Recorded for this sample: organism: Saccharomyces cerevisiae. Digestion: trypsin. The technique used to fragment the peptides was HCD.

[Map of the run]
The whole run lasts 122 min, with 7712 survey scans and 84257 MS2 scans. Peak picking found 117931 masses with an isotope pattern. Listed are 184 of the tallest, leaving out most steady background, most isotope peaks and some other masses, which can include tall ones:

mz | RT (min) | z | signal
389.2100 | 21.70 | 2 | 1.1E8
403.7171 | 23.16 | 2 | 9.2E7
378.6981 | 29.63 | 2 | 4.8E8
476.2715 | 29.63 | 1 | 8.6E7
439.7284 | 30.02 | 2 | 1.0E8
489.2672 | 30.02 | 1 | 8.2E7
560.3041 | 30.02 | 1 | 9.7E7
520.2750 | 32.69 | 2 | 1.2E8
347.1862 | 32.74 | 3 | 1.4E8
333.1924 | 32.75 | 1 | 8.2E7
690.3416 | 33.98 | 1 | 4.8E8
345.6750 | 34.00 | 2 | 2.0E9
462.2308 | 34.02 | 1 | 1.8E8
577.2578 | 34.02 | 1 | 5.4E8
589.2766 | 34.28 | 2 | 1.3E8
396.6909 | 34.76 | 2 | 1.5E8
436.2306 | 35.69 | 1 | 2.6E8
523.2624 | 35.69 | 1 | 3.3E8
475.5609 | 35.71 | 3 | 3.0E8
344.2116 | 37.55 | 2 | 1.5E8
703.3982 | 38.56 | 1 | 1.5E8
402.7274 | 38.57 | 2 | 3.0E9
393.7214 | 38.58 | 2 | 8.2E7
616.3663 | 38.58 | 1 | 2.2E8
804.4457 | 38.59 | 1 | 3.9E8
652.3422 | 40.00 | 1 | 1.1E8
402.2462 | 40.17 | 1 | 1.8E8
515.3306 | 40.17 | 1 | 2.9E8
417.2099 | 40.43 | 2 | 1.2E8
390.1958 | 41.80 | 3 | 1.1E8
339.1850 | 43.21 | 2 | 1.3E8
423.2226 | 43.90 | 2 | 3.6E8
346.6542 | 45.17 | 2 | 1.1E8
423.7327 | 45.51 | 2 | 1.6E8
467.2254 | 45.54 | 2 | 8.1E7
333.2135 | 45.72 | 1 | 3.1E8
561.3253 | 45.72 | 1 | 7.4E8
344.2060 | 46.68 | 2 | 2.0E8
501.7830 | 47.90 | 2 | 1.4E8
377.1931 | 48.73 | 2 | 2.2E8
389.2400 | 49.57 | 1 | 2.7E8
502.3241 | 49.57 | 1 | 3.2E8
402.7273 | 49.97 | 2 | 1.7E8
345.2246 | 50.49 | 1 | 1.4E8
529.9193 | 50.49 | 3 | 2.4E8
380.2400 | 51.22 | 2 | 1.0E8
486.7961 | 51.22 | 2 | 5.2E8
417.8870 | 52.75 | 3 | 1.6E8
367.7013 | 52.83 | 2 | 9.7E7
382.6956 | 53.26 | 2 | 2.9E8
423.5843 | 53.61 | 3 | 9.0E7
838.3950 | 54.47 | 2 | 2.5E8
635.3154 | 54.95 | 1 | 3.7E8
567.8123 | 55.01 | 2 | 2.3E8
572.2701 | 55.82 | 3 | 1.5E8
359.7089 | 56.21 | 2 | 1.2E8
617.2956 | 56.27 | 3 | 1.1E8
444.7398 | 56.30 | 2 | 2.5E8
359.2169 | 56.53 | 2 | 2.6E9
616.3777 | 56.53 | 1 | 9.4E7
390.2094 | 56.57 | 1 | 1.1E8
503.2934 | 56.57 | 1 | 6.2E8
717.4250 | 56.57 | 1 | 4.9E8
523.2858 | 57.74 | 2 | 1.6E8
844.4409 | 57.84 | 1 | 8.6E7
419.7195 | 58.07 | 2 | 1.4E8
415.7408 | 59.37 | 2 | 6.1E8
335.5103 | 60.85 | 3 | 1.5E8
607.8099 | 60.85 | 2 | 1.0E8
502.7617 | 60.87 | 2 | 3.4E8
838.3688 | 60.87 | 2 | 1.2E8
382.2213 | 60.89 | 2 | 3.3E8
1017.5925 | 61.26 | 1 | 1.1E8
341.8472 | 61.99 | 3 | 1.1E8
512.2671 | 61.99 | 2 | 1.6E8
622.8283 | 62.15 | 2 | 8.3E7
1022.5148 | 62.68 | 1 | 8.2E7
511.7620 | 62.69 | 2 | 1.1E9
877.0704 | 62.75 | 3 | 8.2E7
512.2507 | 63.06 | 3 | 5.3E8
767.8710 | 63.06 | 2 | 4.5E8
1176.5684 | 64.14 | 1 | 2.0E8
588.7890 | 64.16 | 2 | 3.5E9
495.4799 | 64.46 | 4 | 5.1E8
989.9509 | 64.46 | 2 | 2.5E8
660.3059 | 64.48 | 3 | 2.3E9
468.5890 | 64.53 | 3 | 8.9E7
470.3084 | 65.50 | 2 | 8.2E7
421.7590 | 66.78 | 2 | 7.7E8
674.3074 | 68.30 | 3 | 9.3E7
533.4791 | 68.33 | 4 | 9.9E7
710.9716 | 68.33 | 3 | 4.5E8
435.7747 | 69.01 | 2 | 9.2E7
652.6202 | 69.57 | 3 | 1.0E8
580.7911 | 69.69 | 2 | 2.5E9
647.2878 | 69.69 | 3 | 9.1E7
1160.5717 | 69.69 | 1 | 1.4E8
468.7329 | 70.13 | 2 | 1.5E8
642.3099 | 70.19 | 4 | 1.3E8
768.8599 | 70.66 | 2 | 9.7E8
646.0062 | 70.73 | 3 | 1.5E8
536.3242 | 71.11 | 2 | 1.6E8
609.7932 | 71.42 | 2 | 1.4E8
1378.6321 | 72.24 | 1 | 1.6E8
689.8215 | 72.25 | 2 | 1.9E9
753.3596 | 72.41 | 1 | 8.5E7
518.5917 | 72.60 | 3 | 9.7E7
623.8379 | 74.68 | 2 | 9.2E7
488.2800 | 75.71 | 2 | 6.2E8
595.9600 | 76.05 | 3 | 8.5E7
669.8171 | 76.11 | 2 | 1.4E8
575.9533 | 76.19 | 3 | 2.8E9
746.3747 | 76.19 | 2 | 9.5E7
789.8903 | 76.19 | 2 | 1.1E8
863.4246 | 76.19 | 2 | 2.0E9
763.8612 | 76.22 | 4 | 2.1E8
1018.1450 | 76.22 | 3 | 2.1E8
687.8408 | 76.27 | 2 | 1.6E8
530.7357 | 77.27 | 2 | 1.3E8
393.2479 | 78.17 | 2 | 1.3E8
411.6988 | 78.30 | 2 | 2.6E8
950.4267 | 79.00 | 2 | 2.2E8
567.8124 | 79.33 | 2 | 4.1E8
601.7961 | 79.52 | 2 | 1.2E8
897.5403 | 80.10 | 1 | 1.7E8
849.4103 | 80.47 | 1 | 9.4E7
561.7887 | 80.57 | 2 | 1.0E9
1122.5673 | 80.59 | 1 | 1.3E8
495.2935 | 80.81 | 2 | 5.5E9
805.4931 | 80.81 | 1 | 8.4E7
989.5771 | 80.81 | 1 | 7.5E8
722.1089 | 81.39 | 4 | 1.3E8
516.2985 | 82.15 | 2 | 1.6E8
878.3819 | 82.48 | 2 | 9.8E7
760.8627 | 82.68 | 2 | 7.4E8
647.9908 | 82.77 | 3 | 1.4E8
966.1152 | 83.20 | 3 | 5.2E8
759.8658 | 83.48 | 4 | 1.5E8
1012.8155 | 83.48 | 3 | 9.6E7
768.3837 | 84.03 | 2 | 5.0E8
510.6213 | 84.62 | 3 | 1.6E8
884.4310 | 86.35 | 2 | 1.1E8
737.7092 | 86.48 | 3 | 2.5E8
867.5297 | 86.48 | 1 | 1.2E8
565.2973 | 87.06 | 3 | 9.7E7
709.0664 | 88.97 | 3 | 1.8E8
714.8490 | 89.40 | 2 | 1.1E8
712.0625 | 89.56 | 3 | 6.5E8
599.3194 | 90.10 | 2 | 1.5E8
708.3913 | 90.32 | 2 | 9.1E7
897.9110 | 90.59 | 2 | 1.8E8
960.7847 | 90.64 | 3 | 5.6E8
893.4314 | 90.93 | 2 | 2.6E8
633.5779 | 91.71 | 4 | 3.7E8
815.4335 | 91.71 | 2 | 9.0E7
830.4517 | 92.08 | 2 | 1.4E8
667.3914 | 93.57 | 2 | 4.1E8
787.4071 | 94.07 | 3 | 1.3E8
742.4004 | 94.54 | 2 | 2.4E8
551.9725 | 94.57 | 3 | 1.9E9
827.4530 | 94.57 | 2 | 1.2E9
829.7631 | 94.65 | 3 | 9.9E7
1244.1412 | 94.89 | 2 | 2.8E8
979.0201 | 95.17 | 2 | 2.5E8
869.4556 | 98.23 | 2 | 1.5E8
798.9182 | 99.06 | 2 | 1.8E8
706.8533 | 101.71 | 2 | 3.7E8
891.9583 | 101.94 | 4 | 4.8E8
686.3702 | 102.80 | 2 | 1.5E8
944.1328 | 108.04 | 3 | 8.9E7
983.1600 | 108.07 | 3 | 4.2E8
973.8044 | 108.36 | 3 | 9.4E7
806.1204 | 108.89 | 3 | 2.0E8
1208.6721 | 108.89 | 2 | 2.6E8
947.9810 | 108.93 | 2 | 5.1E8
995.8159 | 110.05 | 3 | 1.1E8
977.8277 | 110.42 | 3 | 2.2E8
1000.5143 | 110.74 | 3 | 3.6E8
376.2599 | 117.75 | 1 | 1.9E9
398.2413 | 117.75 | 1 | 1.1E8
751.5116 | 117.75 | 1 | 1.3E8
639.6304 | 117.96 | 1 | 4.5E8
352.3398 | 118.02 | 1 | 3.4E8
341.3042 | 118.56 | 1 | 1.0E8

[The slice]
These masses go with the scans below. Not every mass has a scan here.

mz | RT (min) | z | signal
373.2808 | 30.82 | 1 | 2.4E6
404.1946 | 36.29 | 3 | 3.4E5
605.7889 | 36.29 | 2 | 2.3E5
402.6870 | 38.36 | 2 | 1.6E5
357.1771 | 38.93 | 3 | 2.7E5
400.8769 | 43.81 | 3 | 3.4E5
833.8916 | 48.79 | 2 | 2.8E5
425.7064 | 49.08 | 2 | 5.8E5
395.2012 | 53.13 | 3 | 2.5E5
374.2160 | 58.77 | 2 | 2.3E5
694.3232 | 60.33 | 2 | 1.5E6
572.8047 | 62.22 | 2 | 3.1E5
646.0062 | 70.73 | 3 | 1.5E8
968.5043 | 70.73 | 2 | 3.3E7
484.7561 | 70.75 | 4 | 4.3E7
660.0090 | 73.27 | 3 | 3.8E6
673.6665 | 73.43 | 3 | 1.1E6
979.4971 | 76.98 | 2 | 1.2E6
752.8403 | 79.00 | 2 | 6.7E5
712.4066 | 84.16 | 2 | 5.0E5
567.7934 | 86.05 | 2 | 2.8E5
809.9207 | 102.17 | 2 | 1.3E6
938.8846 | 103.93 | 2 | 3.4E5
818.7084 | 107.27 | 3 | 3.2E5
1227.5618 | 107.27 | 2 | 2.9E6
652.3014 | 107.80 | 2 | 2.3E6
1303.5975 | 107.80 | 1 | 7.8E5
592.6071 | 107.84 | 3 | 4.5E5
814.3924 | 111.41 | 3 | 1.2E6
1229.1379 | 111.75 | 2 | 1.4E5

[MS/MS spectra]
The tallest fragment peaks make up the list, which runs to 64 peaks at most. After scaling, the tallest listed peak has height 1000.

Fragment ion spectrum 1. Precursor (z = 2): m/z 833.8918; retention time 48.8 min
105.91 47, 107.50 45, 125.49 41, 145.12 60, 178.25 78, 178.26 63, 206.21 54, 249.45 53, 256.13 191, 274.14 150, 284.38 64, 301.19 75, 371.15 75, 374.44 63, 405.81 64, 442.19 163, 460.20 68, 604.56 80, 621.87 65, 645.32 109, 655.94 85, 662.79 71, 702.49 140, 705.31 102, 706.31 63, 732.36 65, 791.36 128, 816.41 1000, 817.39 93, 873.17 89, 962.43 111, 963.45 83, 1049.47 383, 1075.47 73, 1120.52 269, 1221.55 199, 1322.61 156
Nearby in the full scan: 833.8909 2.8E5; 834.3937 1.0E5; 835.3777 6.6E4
Candidate sequences:
- SSVATTASTESSEQGPK	0.99
Interpreted peaks: 256.13 (b3-H2O), 274.14 (b3), 301.19 (y3), 645.32 (y6), 732.36 (y7), 962.43 (y9), 1049.47 (y10), 1120.52 (y11), 1221.55 (y12), 1322.61 (y13)

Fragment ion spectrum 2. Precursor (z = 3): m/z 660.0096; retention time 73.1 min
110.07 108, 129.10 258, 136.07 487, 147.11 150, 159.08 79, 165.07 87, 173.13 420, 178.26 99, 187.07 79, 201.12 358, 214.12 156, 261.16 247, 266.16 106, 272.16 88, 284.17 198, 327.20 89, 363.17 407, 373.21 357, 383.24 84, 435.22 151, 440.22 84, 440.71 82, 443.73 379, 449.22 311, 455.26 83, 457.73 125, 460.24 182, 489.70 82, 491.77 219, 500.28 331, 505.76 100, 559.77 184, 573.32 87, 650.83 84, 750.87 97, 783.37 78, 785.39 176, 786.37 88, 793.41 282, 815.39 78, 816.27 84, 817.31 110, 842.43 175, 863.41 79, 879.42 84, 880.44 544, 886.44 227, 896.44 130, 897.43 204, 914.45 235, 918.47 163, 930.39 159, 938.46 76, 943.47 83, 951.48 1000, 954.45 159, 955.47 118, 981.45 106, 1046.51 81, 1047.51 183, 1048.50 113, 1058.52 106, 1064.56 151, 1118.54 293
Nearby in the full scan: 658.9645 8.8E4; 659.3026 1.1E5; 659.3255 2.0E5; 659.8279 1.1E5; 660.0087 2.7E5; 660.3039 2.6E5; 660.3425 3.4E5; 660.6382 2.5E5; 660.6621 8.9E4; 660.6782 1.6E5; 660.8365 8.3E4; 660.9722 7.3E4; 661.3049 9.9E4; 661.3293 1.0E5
Candidate sequences:
- KGSK[Acetyl]EDNLIASGYLSPEK	0.15
- K[Acetyl]GSKEDNLIASGYLSPEK	0.10
- [Acetyl]-KGSKEDNLIASGYLSPEK	0.10
Positional isomers that this scan does not fully resolve.
Interpreted peaks (top candidate): 129.10 (y1-H2O), 136.07 (imm Y), 147.11 (y1), 272.16 (int. IAS), 373.21 (y3), 449.22 (b8-NH3(2+)), 457.73 (b8(2+)), 460.24 (y4), 505.76 (b9-NH3(2+)), 573.32 (y5), 783.37 (b7-H2O), 793.41 (y7), 863.41 (y8-NH3), 880.44 (y8), 896.44 (b8-H2O), 897.43 (b8-NH3), 914.45 (b8), 951.48 (y9), 1064.56 (y10)

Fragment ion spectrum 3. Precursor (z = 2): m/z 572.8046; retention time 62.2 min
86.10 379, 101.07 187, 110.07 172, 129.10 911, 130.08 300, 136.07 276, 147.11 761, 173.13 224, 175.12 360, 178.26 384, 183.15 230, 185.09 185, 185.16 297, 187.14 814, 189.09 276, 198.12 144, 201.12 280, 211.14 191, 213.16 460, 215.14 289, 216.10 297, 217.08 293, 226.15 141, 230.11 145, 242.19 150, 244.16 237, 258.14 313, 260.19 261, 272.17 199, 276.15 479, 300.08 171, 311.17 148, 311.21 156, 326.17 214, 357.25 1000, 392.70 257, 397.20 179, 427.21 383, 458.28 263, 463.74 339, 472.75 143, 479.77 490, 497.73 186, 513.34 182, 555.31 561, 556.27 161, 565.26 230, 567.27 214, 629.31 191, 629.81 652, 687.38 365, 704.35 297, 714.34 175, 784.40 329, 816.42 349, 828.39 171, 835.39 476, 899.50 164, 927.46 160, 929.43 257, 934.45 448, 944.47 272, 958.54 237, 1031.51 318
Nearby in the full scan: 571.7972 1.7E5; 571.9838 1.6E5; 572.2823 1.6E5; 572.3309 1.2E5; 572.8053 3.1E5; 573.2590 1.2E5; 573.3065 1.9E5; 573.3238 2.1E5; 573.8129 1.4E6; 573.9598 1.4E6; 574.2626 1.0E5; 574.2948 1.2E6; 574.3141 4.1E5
Candidate sequences:
- LSQEC[+71.0371]GVPIK	0.90
Interpreted peaks: 86.10 (imm L/I), 101.07 (imm Q), 129.10 (y1-H2O), 130.08 (y1-NH3), 147.11 (y1), 173.13 (a2), 201.12 (b2), 242.19 (y2-H2O), 260.19 (y2), 311.17 (b3-H2O), 357.25 (y3), 463.74 (y8-H2O(2+)), 472.75 (y8(2+)), 513.34 (y5), 687.38 (y6), 816.42 (y7), 927.46 (y8-NH3), 944.47 (y8), 1031.51 (y9)

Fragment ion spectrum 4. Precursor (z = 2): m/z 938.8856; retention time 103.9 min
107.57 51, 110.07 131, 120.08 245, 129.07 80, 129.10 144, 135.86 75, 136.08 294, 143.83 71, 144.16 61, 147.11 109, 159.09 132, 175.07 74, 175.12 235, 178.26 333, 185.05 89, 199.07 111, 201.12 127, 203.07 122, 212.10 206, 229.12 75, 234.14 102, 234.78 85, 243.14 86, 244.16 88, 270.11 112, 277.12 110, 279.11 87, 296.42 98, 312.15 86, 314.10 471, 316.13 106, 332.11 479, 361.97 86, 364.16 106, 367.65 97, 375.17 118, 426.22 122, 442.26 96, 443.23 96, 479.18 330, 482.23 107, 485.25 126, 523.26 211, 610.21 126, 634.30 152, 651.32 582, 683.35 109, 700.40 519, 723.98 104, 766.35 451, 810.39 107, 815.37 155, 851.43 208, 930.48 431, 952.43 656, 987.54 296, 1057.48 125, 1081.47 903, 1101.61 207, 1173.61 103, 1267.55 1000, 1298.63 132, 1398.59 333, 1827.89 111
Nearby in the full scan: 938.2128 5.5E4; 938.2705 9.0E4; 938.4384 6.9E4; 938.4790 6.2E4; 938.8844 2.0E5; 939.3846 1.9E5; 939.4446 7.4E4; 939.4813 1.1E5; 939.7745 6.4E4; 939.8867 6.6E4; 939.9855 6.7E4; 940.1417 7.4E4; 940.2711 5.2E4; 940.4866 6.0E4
Candidate sequences:
- DSEFMWEWDQGYQR	0.99
Interpreted peaks: 120.08 (imm F), 136.08 (imm Y), 159.09 (imm W), 175.07 (a2), 175.12 (y1), 185.05 (b2-H2O), 203.07 (b2), 277.12 (int. EF), 314.10 (b3-H2O), 316.13 (int. WE), 332.11 (b3), 479.18 (b4), 523.26 (y4), 610.21 (b5), 634.30 (y5-NH3), 651.32 (y5), 766.35 (y6), 952.43 (y7), 1081.47 (y8), 1267.55 (y9), 1398.59 (y10)

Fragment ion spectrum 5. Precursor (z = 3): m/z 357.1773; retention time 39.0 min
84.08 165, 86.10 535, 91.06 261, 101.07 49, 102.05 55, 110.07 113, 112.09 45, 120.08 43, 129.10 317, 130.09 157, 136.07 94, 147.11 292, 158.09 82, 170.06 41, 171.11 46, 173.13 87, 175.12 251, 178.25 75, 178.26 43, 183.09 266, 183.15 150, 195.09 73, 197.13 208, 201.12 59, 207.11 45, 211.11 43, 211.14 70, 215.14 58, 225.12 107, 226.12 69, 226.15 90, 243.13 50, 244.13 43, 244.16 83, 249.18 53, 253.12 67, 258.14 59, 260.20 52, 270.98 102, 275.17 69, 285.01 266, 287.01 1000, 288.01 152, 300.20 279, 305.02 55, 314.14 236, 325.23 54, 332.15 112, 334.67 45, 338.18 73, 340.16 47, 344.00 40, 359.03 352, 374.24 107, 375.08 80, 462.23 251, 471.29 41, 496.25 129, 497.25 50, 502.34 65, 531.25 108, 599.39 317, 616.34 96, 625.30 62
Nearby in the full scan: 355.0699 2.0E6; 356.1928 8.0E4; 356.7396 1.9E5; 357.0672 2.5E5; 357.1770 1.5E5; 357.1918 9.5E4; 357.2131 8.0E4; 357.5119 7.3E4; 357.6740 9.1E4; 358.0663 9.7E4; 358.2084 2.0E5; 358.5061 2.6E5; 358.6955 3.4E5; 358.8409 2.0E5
Candidate sequences:
- HGHIESAYR	0.90
Interpreted peaks: 86.10 (imm L/I), 102.05 (imm E), 110.07 (imm H), 112.09 (imm R-NH3), 136.07 (imm Y), 158.09 (y1-NH3), 175.12 (y1), 195.09 (b2), 314.14 (b3-H2O), 332.15 (b3), 338.18 (y2), 496.25 (y4), 625.30 (y5)

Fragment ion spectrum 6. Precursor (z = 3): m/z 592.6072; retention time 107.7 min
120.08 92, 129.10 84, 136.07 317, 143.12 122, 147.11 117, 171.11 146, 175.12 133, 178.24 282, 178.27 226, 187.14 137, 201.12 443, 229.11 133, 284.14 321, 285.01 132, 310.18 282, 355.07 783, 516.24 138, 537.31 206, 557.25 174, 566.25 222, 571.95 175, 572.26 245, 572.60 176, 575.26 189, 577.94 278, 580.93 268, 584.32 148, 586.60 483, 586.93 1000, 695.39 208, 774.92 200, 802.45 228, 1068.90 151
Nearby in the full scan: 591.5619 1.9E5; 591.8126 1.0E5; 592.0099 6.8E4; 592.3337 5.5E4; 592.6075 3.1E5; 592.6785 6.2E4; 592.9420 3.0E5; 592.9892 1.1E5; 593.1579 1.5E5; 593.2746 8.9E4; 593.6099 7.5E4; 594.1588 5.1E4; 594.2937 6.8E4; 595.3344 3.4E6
Candidate sequences: none found

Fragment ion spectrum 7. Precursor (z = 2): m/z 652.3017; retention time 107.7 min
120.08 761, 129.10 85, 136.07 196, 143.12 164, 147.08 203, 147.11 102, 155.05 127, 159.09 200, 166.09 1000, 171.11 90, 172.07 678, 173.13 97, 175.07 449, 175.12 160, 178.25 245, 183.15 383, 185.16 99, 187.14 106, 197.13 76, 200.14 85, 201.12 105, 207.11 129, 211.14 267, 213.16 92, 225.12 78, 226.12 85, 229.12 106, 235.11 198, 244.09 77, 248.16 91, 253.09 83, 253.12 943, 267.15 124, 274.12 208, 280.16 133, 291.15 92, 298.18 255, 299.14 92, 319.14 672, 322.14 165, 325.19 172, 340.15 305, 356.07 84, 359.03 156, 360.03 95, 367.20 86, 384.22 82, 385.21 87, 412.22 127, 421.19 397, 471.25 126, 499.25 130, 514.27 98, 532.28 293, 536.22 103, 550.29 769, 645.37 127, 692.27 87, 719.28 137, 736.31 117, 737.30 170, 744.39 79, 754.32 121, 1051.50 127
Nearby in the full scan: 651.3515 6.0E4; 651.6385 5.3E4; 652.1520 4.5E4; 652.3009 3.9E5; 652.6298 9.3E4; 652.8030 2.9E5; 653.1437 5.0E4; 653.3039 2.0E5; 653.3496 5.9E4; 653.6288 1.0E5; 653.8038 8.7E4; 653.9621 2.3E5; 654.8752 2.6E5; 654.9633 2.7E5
Candidate sequences:
- GNFFSSNPISSF	0.99
Interpreted peaks: 120.08 (imm F), 147.08 (int. SS-CO), 155.05 (b2-NH3), 166.09 (y1), 172.07 (b2), 173.13 (int. IS-CO), 175.07 (int. SS), 183.15 (int. PI-CO), 201.12 (int. IS), 211.14 (int. PI), 235.11 (y2-H2O), 253.12 (y2), 280.16 (int. PIS-H2O), 291.15 (a3), 298.18 (int. PIS), 299.14 (int. SNP), 319.14 (b3), 322.14 (y3-H2O), 325.19 (int. NPI), 340.15 (y3), 385.21 (int. PISS), 412.22 (int. SNPI), 532.28 (y5-H2O), 536.22 (b5-NH3), 550.29 (y5), 736.31 (b7-H2O), 737.30 (b7-NH3), 754.32 (b7)

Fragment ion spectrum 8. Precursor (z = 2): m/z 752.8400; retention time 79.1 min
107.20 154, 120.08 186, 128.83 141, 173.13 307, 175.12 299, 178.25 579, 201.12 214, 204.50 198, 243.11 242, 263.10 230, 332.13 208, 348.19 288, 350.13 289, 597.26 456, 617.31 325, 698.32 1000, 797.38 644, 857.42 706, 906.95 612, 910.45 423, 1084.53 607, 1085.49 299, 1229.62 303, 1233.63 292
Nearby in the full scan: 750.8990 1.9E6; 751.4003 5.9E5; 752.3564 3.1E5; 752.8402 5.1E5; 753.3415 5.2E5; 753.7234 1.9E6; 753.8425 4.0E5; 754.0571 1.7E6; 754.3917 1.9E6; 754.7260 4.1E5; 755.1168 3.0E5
Candidate sequences:
- FDSAC[+71.0371]LVTGSYDR	0.90
Interpreted peaks: 120.08 (imm F), 175.12 (y1), 263.10 (b2), 332.13 (b3-H2O), 350.13 (b3), 597.26 (y5), 698.32 (y6), 797.38 (y7), 910.45 (y8)

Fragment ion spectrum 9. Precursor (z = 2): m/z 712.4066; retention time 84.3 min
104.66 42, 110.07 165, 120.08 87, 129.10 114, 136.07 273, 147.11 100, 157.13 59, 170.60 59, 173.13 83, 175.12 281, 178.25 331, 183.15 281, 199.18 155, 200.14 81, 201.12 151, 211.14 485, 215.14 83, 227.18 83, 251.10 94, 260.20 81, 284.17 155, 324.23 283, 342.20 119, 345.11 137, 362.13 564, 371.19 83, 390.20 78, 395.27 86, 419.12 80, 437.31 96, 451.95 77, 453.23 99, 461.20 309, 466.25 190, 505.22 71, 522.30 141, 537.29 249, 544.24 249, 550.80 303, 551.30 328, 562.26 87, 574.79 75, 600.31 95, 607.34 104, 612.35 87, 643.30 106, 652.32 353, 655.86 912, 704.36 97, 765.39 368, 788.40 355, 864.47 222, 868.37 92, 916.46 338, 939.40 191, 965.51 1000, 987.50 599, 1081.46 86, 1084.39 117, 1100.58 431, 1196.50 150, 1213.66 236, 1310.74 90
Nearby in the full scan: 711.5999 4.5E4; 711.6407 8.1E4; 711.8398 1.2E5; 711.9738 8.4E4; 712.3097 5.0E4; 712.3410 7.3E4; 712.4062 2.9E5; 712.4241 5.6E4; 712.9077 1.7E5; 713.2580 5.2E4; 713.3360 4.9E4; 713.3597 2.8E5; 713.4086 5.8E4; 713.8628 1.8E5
Candidate sequences:
- IPILAQHESFLR	0.99
Interpreted peaks: 110.07 (imm H), 120.08 (imm F), 175.12 (y1), 183.15 (a2), 211.14 (b2), 324.23 (b3), 395.27 (int. PILA), 437.31 (b4), 522.30 (y4), 550.80 (y9(2+)), 551.30 (y9(2+) iso1), 607.34 (y10(2+)), 655.86 (y11(2+)), 788.40 (y6), 916.46 (y7), 987.50 (y8), 1100.58 (y9), 1213.66 (y10)

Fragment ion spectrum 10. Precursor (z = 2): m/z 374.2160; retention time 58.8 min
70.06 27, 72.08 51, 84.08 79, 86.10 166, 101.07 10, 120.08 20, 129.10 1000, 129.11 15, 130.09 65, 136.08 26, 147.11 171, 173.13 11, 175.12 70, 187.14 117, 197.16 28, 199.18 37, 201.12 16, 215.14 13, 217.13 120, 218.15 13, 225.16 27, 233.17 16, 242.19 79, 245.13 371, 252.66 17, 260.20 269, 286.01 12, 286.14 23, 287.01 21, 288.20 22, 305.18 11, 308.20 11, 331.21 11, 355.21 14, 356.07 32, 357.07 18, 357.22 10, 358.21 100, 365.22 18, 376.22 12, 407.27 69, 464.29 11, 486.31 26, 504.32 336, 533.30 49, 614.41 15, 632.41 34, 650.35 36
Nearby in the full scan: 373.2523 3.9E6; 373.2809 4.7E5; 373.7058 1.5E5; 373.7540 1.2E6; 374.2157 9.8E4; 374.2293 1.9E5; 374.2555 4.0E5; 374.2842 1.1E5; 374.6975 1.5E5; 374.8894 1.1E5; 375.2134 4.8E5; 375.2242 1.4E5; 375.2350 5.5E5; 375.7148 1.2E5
Candidate sequences:
- TLLDSAK	0.90
Interpreted peaks: 84.08 (imm K-NH3), 86.10 (imm L/I), 129.10 (y1-H2O), 130.09 (y1-NH3), 147.11 (y1), 187.14 (a2), 201.12 (y2-NH3), 215.14 (b2), 218.15 (y2), 305.18 (y3), 533.30 (y5)
Probable second peptide in the scan: VGEVFAK (2+, m/z 375.21): 286.14 (b3), 365.22 (y3), 464.29 (y4), 650.35 (y6)

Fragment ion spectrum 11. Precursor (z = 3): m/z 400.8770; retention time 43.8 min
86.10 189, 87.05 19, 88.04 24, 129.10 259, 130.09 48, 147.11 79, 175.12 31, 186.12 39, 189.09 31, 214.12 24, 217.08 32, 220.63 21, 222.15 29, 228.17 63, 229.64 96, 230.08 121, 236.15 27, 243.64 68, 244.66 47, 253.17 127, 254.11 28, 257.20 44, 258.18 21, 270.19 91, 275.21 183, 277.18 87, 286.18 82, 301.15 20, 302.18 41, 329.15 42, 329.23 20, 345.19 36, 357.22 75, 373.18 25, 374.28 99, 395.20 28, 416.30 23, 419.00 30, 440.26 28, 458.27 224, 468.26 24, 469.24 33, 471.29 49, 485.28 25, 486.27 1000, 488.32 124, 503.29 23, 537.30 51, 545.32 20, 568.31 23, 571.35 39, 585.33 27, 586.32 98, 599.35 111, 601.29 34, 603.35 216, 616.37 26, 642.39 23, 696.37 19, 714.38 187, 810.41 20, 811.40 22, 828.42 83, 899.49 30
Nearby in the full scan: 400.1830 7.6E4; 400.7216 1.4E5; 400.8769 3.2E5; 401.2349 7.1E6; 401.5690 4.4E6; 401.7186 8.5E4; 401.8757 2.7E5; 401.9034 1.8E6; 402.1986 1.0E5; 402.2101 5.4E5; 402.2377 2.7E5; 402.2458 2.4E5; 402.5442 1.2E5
Candidate sequences:
- QTHSMAELKR	0.85
Interpreted peaks: 86.10 (imm L/I), 175.12 (y1), 395.20 (parent-NH3(3+)), 416.30 (y3), 486.27 (y8(2+)), 599.35 (y5-NH3), 616.37 (y5)
Probable second peptide in the scan: LRSEIDNVKK (3+, m/z 401.23): 147.11 (y1), 270.19 (b2), 275.21 (y2), 357.22 (b3), 374.28 (y3), 488.32 (y4), 603.35 (y5), 714.38 (b6), 828.42 (b7)

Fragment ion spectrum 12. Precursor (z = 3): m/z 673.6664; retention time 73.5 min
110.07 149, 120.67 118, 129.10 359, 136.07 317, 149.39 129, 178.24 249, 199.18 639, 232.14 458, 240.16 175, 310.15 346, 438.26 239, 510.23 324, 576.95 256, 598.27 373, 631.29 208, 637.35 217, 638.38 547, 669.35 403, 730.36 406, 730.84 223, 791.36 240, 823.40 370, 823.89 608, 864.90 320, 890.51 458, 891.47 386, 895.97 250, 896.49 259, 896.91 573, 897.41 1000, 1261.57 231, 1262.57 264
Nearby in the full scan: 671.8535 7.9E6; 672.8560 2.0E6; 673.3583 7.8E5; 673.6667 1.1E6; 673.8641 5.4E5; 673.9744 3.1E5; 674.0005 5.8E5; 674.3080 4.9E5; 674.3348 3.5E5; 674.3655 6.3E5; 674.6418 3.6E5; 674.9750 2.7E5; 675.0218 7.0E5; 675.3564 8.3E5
Candidate sequences:
- LLM[Oxidation]ADVVHDEELKYN[Deamidated]GR	0.90
Interpreted peaks: 110.07 (imm H), 136.07 (imm Y), 199.18 (a2), 232.14 (y2), 510.23 (y4), 631.29 (y10(2+)), 730.36 (y12(2+)), 823.40 (y14(2+)), 823.89 (y14(2+) iso1), 896.91 (y15(2+)), 897.41 (y15(2+) iso1), 1261.57 (y10), 1262.57 (y10 iso1)

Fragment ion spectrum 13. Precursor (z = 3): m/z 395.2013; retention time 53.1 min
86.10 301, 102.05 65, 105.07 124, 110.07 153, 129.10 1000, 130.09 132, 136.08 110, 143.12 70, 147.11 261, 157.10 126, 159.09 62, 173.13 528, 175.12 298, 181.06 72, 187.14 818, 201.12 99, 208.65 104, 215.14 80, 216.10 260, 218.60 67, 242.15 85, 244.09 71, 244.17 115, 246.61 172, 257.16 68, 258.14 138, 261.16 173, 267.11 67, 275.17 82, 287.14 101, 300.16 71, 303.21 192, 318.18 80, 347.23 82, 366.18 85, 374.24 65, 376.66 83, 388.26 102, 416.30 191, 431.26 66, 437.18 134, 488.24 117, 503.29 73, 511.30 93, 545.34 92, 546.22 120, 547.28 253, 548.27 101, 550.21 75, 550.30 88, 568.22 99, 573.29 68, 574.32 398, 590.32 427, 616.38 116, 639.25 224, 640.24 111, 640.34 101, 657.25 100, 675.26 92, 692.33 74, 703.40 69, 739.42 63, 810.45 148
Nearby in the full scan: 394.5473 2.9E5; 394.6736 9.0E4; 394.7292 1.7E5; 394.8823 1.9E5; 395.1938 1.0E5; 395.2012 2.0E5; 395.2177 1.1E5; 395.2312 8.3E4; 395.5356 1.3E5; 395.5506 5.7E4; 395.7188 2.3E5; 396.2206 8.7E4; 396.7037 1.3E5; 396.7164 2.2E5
Relative to scan 11, this peptide measures about 17.03 Da lighter. Shared peaks include that scan's y1, y3 and y5.
Candidate sequences:
- [Gln->pyro-Glu]-QTHSMAELKR	0.99
Interpreted peaks: 86.10 (imm L/I), 102.05 (imm E), 110.07 (imm H), 175.12 (y1), 208.65 (y3(2+)), 303.21 (y2), 416.30 (y3), 437.18 (b4), 545.34 (y4), 550.21 (b5-H2O), 568.22 (b5), 616.38 (y5), 639.25 (b6)

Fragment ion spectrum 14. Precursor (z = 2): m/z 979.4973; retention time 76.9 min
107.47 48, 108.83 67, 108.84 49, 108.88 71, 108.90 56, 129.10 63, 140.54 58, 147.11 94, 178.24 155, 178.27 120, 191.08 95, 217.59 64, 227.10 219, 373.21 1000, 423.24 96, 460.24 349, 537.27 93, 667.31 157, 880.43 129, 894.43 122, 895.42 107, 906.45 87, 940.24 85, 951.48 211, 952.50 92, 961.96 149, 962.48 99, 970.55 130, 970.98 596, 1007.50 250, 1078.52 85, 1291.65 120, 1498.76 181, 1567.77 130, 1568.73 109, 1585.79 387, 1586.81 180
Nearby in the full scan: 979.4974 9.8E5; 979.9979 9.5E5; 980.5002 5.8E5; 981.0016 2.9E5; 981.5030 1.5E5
Candidate sequences:
- KGSKEDNLIASGYLSPEK + a sodium ion in place of a proton (+21.982 Da) (site open)	0.40
Interpreted peaks: 129.10 (y1-H2O), 147.11 (y1), 227.10 (int. PE), 373.21 (y3), 460.24 (y4), 667.31 (b6), 880.43 (y8), 894.43 (b8), 906.45 (b17(2+)), 951.48 (y9), 970.98 (parent-NH3(2+)), 1007.50 (b9), 1498.76 (b14), 1567.77 (b15-H2O), 1568.73 (b15-NH3), 1585.79 (b15)

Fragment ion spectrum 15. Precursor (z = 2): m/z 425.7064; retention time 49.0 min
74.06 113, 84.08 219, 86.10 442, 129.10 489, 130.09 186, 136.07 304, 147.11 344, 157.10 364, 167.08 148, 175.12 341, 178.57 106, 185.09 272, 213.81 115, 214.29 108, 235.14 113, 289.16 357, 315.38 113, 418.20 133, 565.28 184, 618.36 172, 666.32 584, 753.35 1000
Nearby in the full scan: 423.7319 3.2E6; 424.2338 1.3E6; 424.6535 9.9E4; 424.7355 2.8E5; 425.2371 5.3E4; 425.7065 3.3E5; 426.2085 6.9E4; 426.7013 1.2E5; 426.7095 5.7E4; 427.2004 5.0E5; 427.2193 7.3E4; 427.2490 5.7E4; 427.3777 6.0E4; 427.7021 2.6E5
Candidate sequences:
- PSTFENR	0.99
Interpreted peaks: 74.06 (imm T), 157.10 (a2), 167.08 (b2-H2O), 175.12 (y1), 185.09 (b2), 289.16 (y2), 418.20 (y3), 565.28 (y4), 666.32 (y5), 753.35 (y6)

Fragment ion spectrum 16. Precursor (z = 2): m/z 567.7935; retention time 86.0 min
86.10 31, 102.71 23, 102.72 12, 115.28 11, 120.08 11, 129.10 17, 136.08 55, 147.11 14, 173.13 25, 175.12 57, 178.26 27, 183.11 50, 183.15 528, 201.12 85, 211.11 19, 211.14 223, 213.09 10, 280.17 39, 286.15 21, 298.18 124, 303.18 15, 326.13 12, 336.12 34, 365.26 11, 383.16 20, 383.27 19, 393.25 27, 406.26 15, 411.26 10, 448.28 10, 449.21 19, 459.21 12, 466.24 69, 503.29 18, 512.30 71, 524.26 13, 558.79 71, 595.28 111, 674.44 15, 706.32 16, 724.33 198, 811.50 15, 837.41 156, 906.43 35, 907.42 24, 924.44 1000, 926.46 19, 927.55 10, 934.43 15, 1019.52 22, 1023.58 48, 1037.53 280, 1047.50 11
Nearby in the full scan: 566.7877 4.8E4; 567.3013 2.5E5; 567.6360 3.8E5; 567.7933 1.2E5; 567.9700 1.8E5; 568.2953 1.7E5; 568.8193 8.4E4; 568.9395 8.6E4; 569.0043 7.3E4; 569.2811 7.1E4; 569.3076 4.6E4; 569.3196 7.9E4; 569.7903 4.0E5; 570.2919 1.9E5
Candidate sequences:
- PLSLEEYQR	0.99
Interpreted peaks: 86.10 (imm L/I), 136.08 (imm Y), 173.13 (int. LS-CO), 175.12 (y1), 183.11 (int. LS-H2O), 183.15 (a2), 201.12 (int. LS), 211.14 (b2), 280.17 (b3-H2O), 286.15 (y2-NH3), 298.18 (b3), 303.18 (y2), 383.27 (a4), 393.25 (b4-H2O), 411.26 (b4), 449.21 (y3-NH3), 459.21 (int. SLEE), 466.24 (y3), 558.79 (parent-H2O(2+)), 595.28 (y4), 706.32 (y5-H2O), 724.33 (y5), 837.41 (y6), 906.43 (y7-H2O), 907.42 (y7-NH3), 924.44 (y7), 1019.52 (y8-H2O), 1037.53 (y8)

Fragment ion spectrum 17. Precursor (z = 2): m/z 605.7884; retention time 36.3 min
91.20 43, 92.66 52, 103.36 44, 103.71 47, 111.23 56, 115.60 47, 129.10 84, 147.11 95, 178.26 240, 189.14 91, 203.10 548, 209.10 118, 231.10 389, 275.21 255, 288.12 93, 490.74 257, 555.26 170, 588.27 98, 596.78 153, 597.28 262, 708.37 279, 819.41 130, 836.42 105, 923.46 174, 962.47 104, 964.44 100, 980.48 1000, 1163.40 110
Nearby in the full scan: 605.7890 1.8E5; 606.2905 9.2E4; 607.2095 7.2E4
Candidate sequences:
- TEGSQGNFDKK	0.99
Interpreted peaks: 129.10 (y1-H2O), 147.11 (y1), 203.10 (a2), 231.10 (b2), 275.21 (y2), 288.12 (b3), 490.74 (y9(2+)), 555.26 (y10(2+)), 596.78 (parent-H2O(2+)), 597.28 (parent-NH3(2+)), 708.37 (y6), 819.41 (y7-NH3), 836.42 (y7), 923.46 (y8), 962.47 (y9-H2O), 980.48 (y9)

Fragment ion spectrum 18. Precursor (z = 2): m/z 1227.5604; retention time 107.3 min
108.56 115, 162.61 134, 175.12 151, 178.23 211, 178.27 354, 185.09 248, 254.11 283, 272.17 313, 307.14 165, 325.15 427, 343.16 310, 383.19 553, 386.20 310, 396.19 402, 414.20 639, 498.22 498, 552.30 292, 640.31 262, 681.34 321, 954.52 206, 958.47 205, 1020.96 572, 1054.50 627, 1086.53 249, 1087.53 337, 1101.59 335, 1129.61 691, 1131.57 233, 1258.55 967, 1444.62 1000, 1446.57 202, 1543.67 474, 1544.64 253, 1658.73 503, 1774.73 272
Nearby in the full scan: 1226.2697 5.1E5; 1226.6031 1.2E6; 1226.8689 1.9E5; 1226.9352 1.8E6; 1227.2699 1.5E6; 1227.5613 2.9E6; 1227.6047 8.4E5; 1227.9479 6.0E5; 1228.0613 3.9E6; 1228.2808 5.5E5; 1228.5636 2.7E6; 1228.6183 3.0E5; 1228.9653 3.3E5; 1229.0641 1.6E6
Candidate sequences:
- SPSAAPGLDDVWGDEFEELYTR	0.90
Interpreted peaks: 175.12 (y1), 185.09 (b2), 254.11 (b3-H2O), 325.15 (b4-H2O), 343.16 (b4), 383.19 (int. PGLD), 396.19 (b5-H2O), 414.20 (b5), 498.22 (int. PGLDD), 552.30 (y4), 1020.96 (y17(2+)), 1086.53 (y8), 1087.53 (y8 iso1), 1258.55 (y10), 1444.62 (y11), 1658.73 (y13)

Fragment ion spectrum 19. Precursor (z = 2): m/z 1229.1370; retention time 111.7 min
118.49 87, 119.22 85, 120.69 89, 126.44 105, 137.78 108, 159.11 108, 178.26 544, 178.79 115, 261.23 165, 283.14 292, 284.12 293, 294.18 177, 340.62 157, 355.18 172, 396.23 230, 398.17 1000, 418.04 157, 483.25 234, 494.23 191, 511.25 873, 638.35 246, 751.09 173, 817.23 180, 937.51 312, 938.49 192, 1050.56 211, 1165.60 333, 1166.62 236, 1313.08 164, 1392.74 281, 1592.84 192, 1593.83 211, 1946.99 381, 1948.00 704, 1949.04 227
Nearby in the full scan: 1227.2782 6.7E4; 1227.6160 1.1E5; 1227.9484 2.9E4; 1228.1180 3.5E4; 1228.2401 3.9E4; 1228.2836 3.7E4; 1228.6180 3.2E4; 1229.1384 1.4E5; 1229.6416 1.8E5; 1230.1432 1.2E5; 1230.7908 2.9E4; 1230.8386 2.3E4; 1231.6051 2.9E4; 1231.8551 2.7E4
Candidate sequences:
- DPANLPWASLNIDIAIDSTGVFK	0.90
Interpreted peaks: 283.14 (int. PAN), 284.12 (b3), 294.18 (y2), 355.18 (int. PWA), 396.23 (int. PANL), 398.17 (b4), 494.23 (b5-NH3), 511.25 (b5), 638.35 (y6), 937.51 (y9), 1165.60 (y11), 1392.74 (y13), 1592.84 (y15), 1593.83 (y15 iso1)

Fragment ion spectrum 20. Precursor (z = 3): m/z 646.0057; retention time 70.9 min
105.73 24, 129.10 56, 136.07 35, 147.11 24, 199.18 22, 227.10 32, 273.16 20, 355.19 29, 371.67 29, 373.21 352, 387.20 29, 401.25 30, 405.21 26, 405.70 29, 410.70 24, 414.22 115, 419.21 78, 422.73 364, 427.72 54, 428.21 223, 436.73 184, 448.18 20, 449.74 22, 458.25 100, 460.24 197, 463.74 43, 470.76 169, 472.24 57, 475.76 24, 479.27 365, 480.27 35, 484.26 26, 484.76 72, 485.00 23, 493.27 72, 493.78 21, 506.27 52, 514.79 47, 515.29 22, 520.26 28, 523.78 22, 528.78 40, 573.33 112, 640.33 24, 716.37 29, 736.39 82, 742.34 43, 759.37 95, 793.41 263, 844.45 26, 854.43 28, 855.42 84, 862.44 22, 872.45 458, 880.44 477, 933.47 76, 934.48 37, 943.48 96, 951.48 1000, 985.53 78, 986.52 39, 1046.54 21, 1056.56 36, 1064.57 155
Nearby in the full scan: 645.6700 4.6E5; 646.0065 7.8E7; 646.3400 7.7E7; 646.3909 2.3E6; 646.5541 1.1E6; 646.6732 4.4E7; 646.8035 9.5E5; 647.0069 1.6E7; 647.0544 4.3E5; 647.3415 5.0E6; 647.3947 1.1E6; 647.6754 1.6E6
Candidate sequences:
- KGSKEDNLIASGYLSPEK	0.99
Interpreted peaks: 136.07 (imm Y), 147.11 (y1), 227.10 (int. PE), 273.16 (b3), 355.19 (y3-H2O), 371.67 (b7-NH3(2+)), 373.21 (y3), 401.25 (b4), 427.72 (b8-H2O(2+)), 428.21 (b8-NH3(2+)), 436.73 (b8(2+)), 460.24 (y4), 484.26 (b9-H2O(2+)), 484.76 (b9-NH3(2+)), 493.27 (b9(2+)), 523.78 (y10-H2O(2+)), 528.78 (b10(2+)), 573.33 (y5), 640.33 (parent-NH3(3+)), 736.39 (y6), 742.34 (b7-NH3), 759.37 (b7), 793.41 (y7), 844.45 (a8), 854.43 (b8-H2O), 855.42 (b8-NH3), 872.45 (b8), 880.44 (y8), 933.47 (y9-H2O), 951.48 (y9), 985.53 (b9), 1056.56 (b10), 1064.57 (y10)

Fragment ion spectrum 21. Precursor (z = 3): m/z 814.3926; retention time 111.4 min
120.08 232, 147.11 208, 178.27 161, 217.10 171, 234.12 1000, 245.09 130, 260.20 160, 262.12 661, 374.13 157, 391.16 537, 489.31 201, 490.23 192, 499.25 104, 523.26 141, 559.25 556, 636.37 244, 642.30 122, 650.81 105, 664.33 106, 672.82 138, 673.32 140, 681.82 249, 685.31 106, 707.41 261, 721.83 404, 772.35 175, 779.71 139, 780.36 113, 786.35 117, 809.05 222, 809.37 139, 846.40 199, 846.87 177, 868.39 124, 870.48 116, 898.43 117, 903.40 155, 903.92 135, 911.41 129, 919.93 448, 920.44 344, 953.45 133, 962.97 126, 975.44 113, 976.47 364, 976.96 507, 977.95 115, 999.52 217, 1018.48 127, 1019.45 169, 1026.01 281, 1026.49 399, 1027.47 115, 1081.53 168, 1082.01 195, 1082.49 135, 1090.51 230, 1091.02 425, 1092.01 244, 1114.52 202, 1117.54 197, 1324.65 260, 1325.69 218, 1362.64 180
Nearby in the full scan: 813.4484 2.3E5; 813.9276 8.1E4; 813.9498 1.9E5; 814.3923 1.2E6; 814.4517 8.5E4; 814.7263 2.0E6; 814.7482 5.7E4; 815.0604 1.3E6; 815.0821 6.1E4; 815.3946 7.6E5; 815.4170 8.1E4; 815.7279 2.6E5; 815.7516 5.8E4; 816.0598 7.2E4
Candidate sequences:
- NFEVLFLTDPIDEYAFTQLK + a calcium ion in place of two protons (+37.947 Da) (site open)	0.90
Interpreted peaks: 120.08 (imm F), 147.11 (y1), 234.12 (a2), 245.09 (b2-NH3), 260.20 (y2), 262.12 (b2), 374.13 (b3-NH3), 391.16 (b3), 489.31 (y4), 490.23 (b4), 636.37 (y5), 707.41 (y6), 846.40 (y14(2+)), 870.48 (y7), 911.41 (y15-NH3(2+)), 919.93 (y15(2+)), 976.47 (y16(2+)), 999.52 (y8), 1026.01 (y17(2+)), 1081.53 (y18-H2O(2+)), 1082.01 (y18-NH3(2+)), 1090.51 (y18(2+)), 1114.52 (y9), 1324.65 (y11)

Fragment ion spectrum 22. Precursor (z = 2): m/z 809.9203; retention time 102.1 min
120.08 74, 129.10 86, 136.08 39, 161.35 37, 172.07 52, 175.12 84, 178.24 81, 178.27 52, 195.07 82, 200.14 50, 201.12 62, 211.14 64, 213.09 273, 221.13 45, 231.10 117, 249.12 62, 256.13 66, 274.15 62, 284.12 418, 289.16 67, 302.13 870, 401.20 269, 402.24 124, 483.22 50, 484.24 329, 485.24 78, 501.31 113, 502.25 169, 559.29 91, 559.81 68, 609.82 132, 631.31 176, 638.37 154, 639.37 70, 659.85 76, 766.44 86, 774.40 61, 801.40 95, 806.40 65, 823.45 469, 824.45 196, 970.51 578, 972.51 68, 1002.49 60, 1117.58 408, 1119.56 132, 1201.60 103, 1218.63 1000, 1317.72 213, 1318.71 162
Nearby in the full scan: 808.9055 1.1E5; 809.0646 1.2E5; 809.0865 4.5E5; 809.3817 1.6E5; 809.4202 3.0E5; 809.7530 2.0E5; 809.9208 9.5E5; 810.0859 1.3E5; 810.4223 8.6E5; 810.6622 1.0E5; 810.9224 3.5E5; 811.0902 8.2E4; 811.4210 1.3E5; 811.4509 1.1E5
Candidate sequences:
- [Acetyl]-STAVTFFGQHVLNR	0.99
Interpreted peaks: 120.08 (imm F), 175.12 (y1), 201.12 (int. VT), 213.09 (b2-H2O), 221.13 (int. TF-CO), 231.10 (b2), 249.12 (int. TF), 274.15 (a3), 284.12 (b3-H2O), 289.16 (y2), 302.13 (b3), 401.20 (b4), 402.24 (y3), 484.24 (b5-H2O), 501.31 (y4), 502.25 (b5), 559.29 (y9(2+)), 609.82 (y10(2+)), 631.31 (b6-H2O), 638.37 (y5), 766.44 (y6), 801.40 (parent-NH3(2+)), 823.45 (y7), 970.51 (y8), 1117.58 (y9), 1201.60 (y10-NH3), 1218.63 (y10), 1317.72 (y11)

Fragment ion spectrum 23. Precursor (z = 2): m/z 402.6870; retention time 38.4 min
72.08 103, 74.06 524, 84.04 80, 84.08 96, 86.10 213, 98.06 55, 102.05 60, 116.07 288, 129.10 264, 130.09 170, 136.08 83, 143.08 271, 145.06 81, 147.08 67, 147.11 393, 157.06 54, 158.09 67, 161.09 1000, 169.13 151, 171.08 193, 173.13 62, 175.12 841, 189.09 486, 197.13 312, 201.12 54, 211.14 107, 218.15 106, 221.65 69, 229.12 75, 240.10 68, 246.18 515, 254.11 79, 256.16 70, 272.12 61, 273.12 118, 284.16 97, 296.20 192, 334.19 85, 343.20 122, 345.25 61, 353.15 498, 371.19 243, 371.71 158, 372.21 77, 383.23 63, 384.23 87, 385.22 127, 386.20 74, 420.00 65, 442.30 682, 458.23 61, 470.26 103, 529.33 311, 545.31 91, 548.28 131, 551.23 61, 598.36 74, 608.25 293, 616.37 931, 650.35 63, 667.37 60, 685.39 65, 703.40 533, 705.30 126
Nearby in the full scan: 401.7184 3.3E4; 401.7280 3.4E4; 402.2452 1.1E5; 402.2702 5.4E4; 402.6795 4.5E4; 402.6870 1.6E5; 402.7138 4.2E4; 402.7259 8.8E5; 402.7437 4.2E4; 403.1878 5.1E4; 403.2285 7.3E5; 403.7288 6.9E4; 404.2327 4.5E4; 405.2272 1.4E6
Candidate sequences:
- VPGC[+71.0371]SDR	0.90
Interpreted peaks: 72.08 (imm V), 158.09 (y1-NH3), 169.13 (a2), 175.12 (y1), 197.13 (b2), 273.12 (y2-NH3), 353.15 (y6(2+)), 551.23 (y4), 608.25 (y5), 705.30 (y6)
Probable second peptide in the scan: TSSSPVVK (2+, m/z 402.73): 147.11 (y1), 189.09 (b2), 246.18 (y2), 345.25 (y3), 442.30 (y4), 529.33 (y5), 616.37 (y6), 703.40 (y7)

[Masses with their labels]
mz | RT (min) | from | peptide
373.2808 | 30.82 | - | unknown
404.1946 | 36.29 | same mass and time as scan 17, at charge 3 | TEGSQGNFDKK
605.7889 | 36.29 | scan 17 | TEGSQGNFDKK
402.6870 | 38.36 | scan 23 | VPGC[+71.0371]SDR
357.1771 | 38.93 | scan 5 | HGHIESAYR
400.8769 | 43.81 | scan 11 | QTHSMAELKR
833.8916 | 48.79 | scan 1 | SSVATTASTESSEQGPK
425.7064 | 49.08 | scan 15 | PSTFENR
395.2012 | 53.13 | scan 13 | [Gln->pyro-Glu]-QTHSMAELKR
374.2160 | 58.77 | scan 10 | TLLDSAK
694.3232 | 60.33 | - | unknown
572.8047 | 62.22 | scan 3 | LSQEC[+71.0371]GVPIK
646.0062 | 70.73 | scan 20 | KGSKEDNLIASGYLSPEK
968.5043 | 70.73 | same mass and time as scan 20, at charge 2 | KGSKEDNLIASGYLSPEK
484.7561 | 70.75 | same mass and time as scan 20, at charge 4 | KGSKEDNLIASGYLSPEK
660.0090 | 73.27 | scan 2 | KGSK[Acetyl]EDNLIASGYLSPEK (only a guess)
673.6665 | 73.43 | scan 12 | LLM[Oxidation]ADVVHDEELKYN[Deamidated]GR
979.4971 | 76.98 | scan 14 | KGSKEDNLIASGYLSPEK with a sodium ion in place of a proton (+21.982 Da); the site is not settled (only a guess)
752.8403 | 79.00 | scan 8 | FDSAC[+71.0371]LVTGSYDR
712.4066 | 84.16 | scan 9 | IPILAQHESFLR
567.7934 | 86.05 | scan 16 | PLSLEEYQR
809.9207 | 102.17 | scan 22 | [Acetyl]-STAVTFFGQHVLNR
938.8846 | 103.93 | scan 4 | DSEFMWEWDQGYQR
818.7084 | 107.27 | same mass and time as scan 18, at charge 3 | SPSAAPGLDDVWGDEFEELYTR
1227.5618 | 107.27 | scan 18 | SPSAAPGLDDVWGDEFEELYTR
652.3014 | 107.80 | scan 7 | GNFFSSNPISSF
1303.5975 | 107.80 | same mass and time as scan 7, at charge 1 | GNFFSSNPISSF
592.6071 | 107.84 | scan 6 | unknown
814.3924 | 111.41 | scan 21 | NFEVLFLTDPIDEYAFTQLK with a calcium ion in place of two protons (+37.947 Da); the site is not settled
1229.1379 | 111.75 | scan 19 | DPANLPWASLNIDIAIDSTGVFK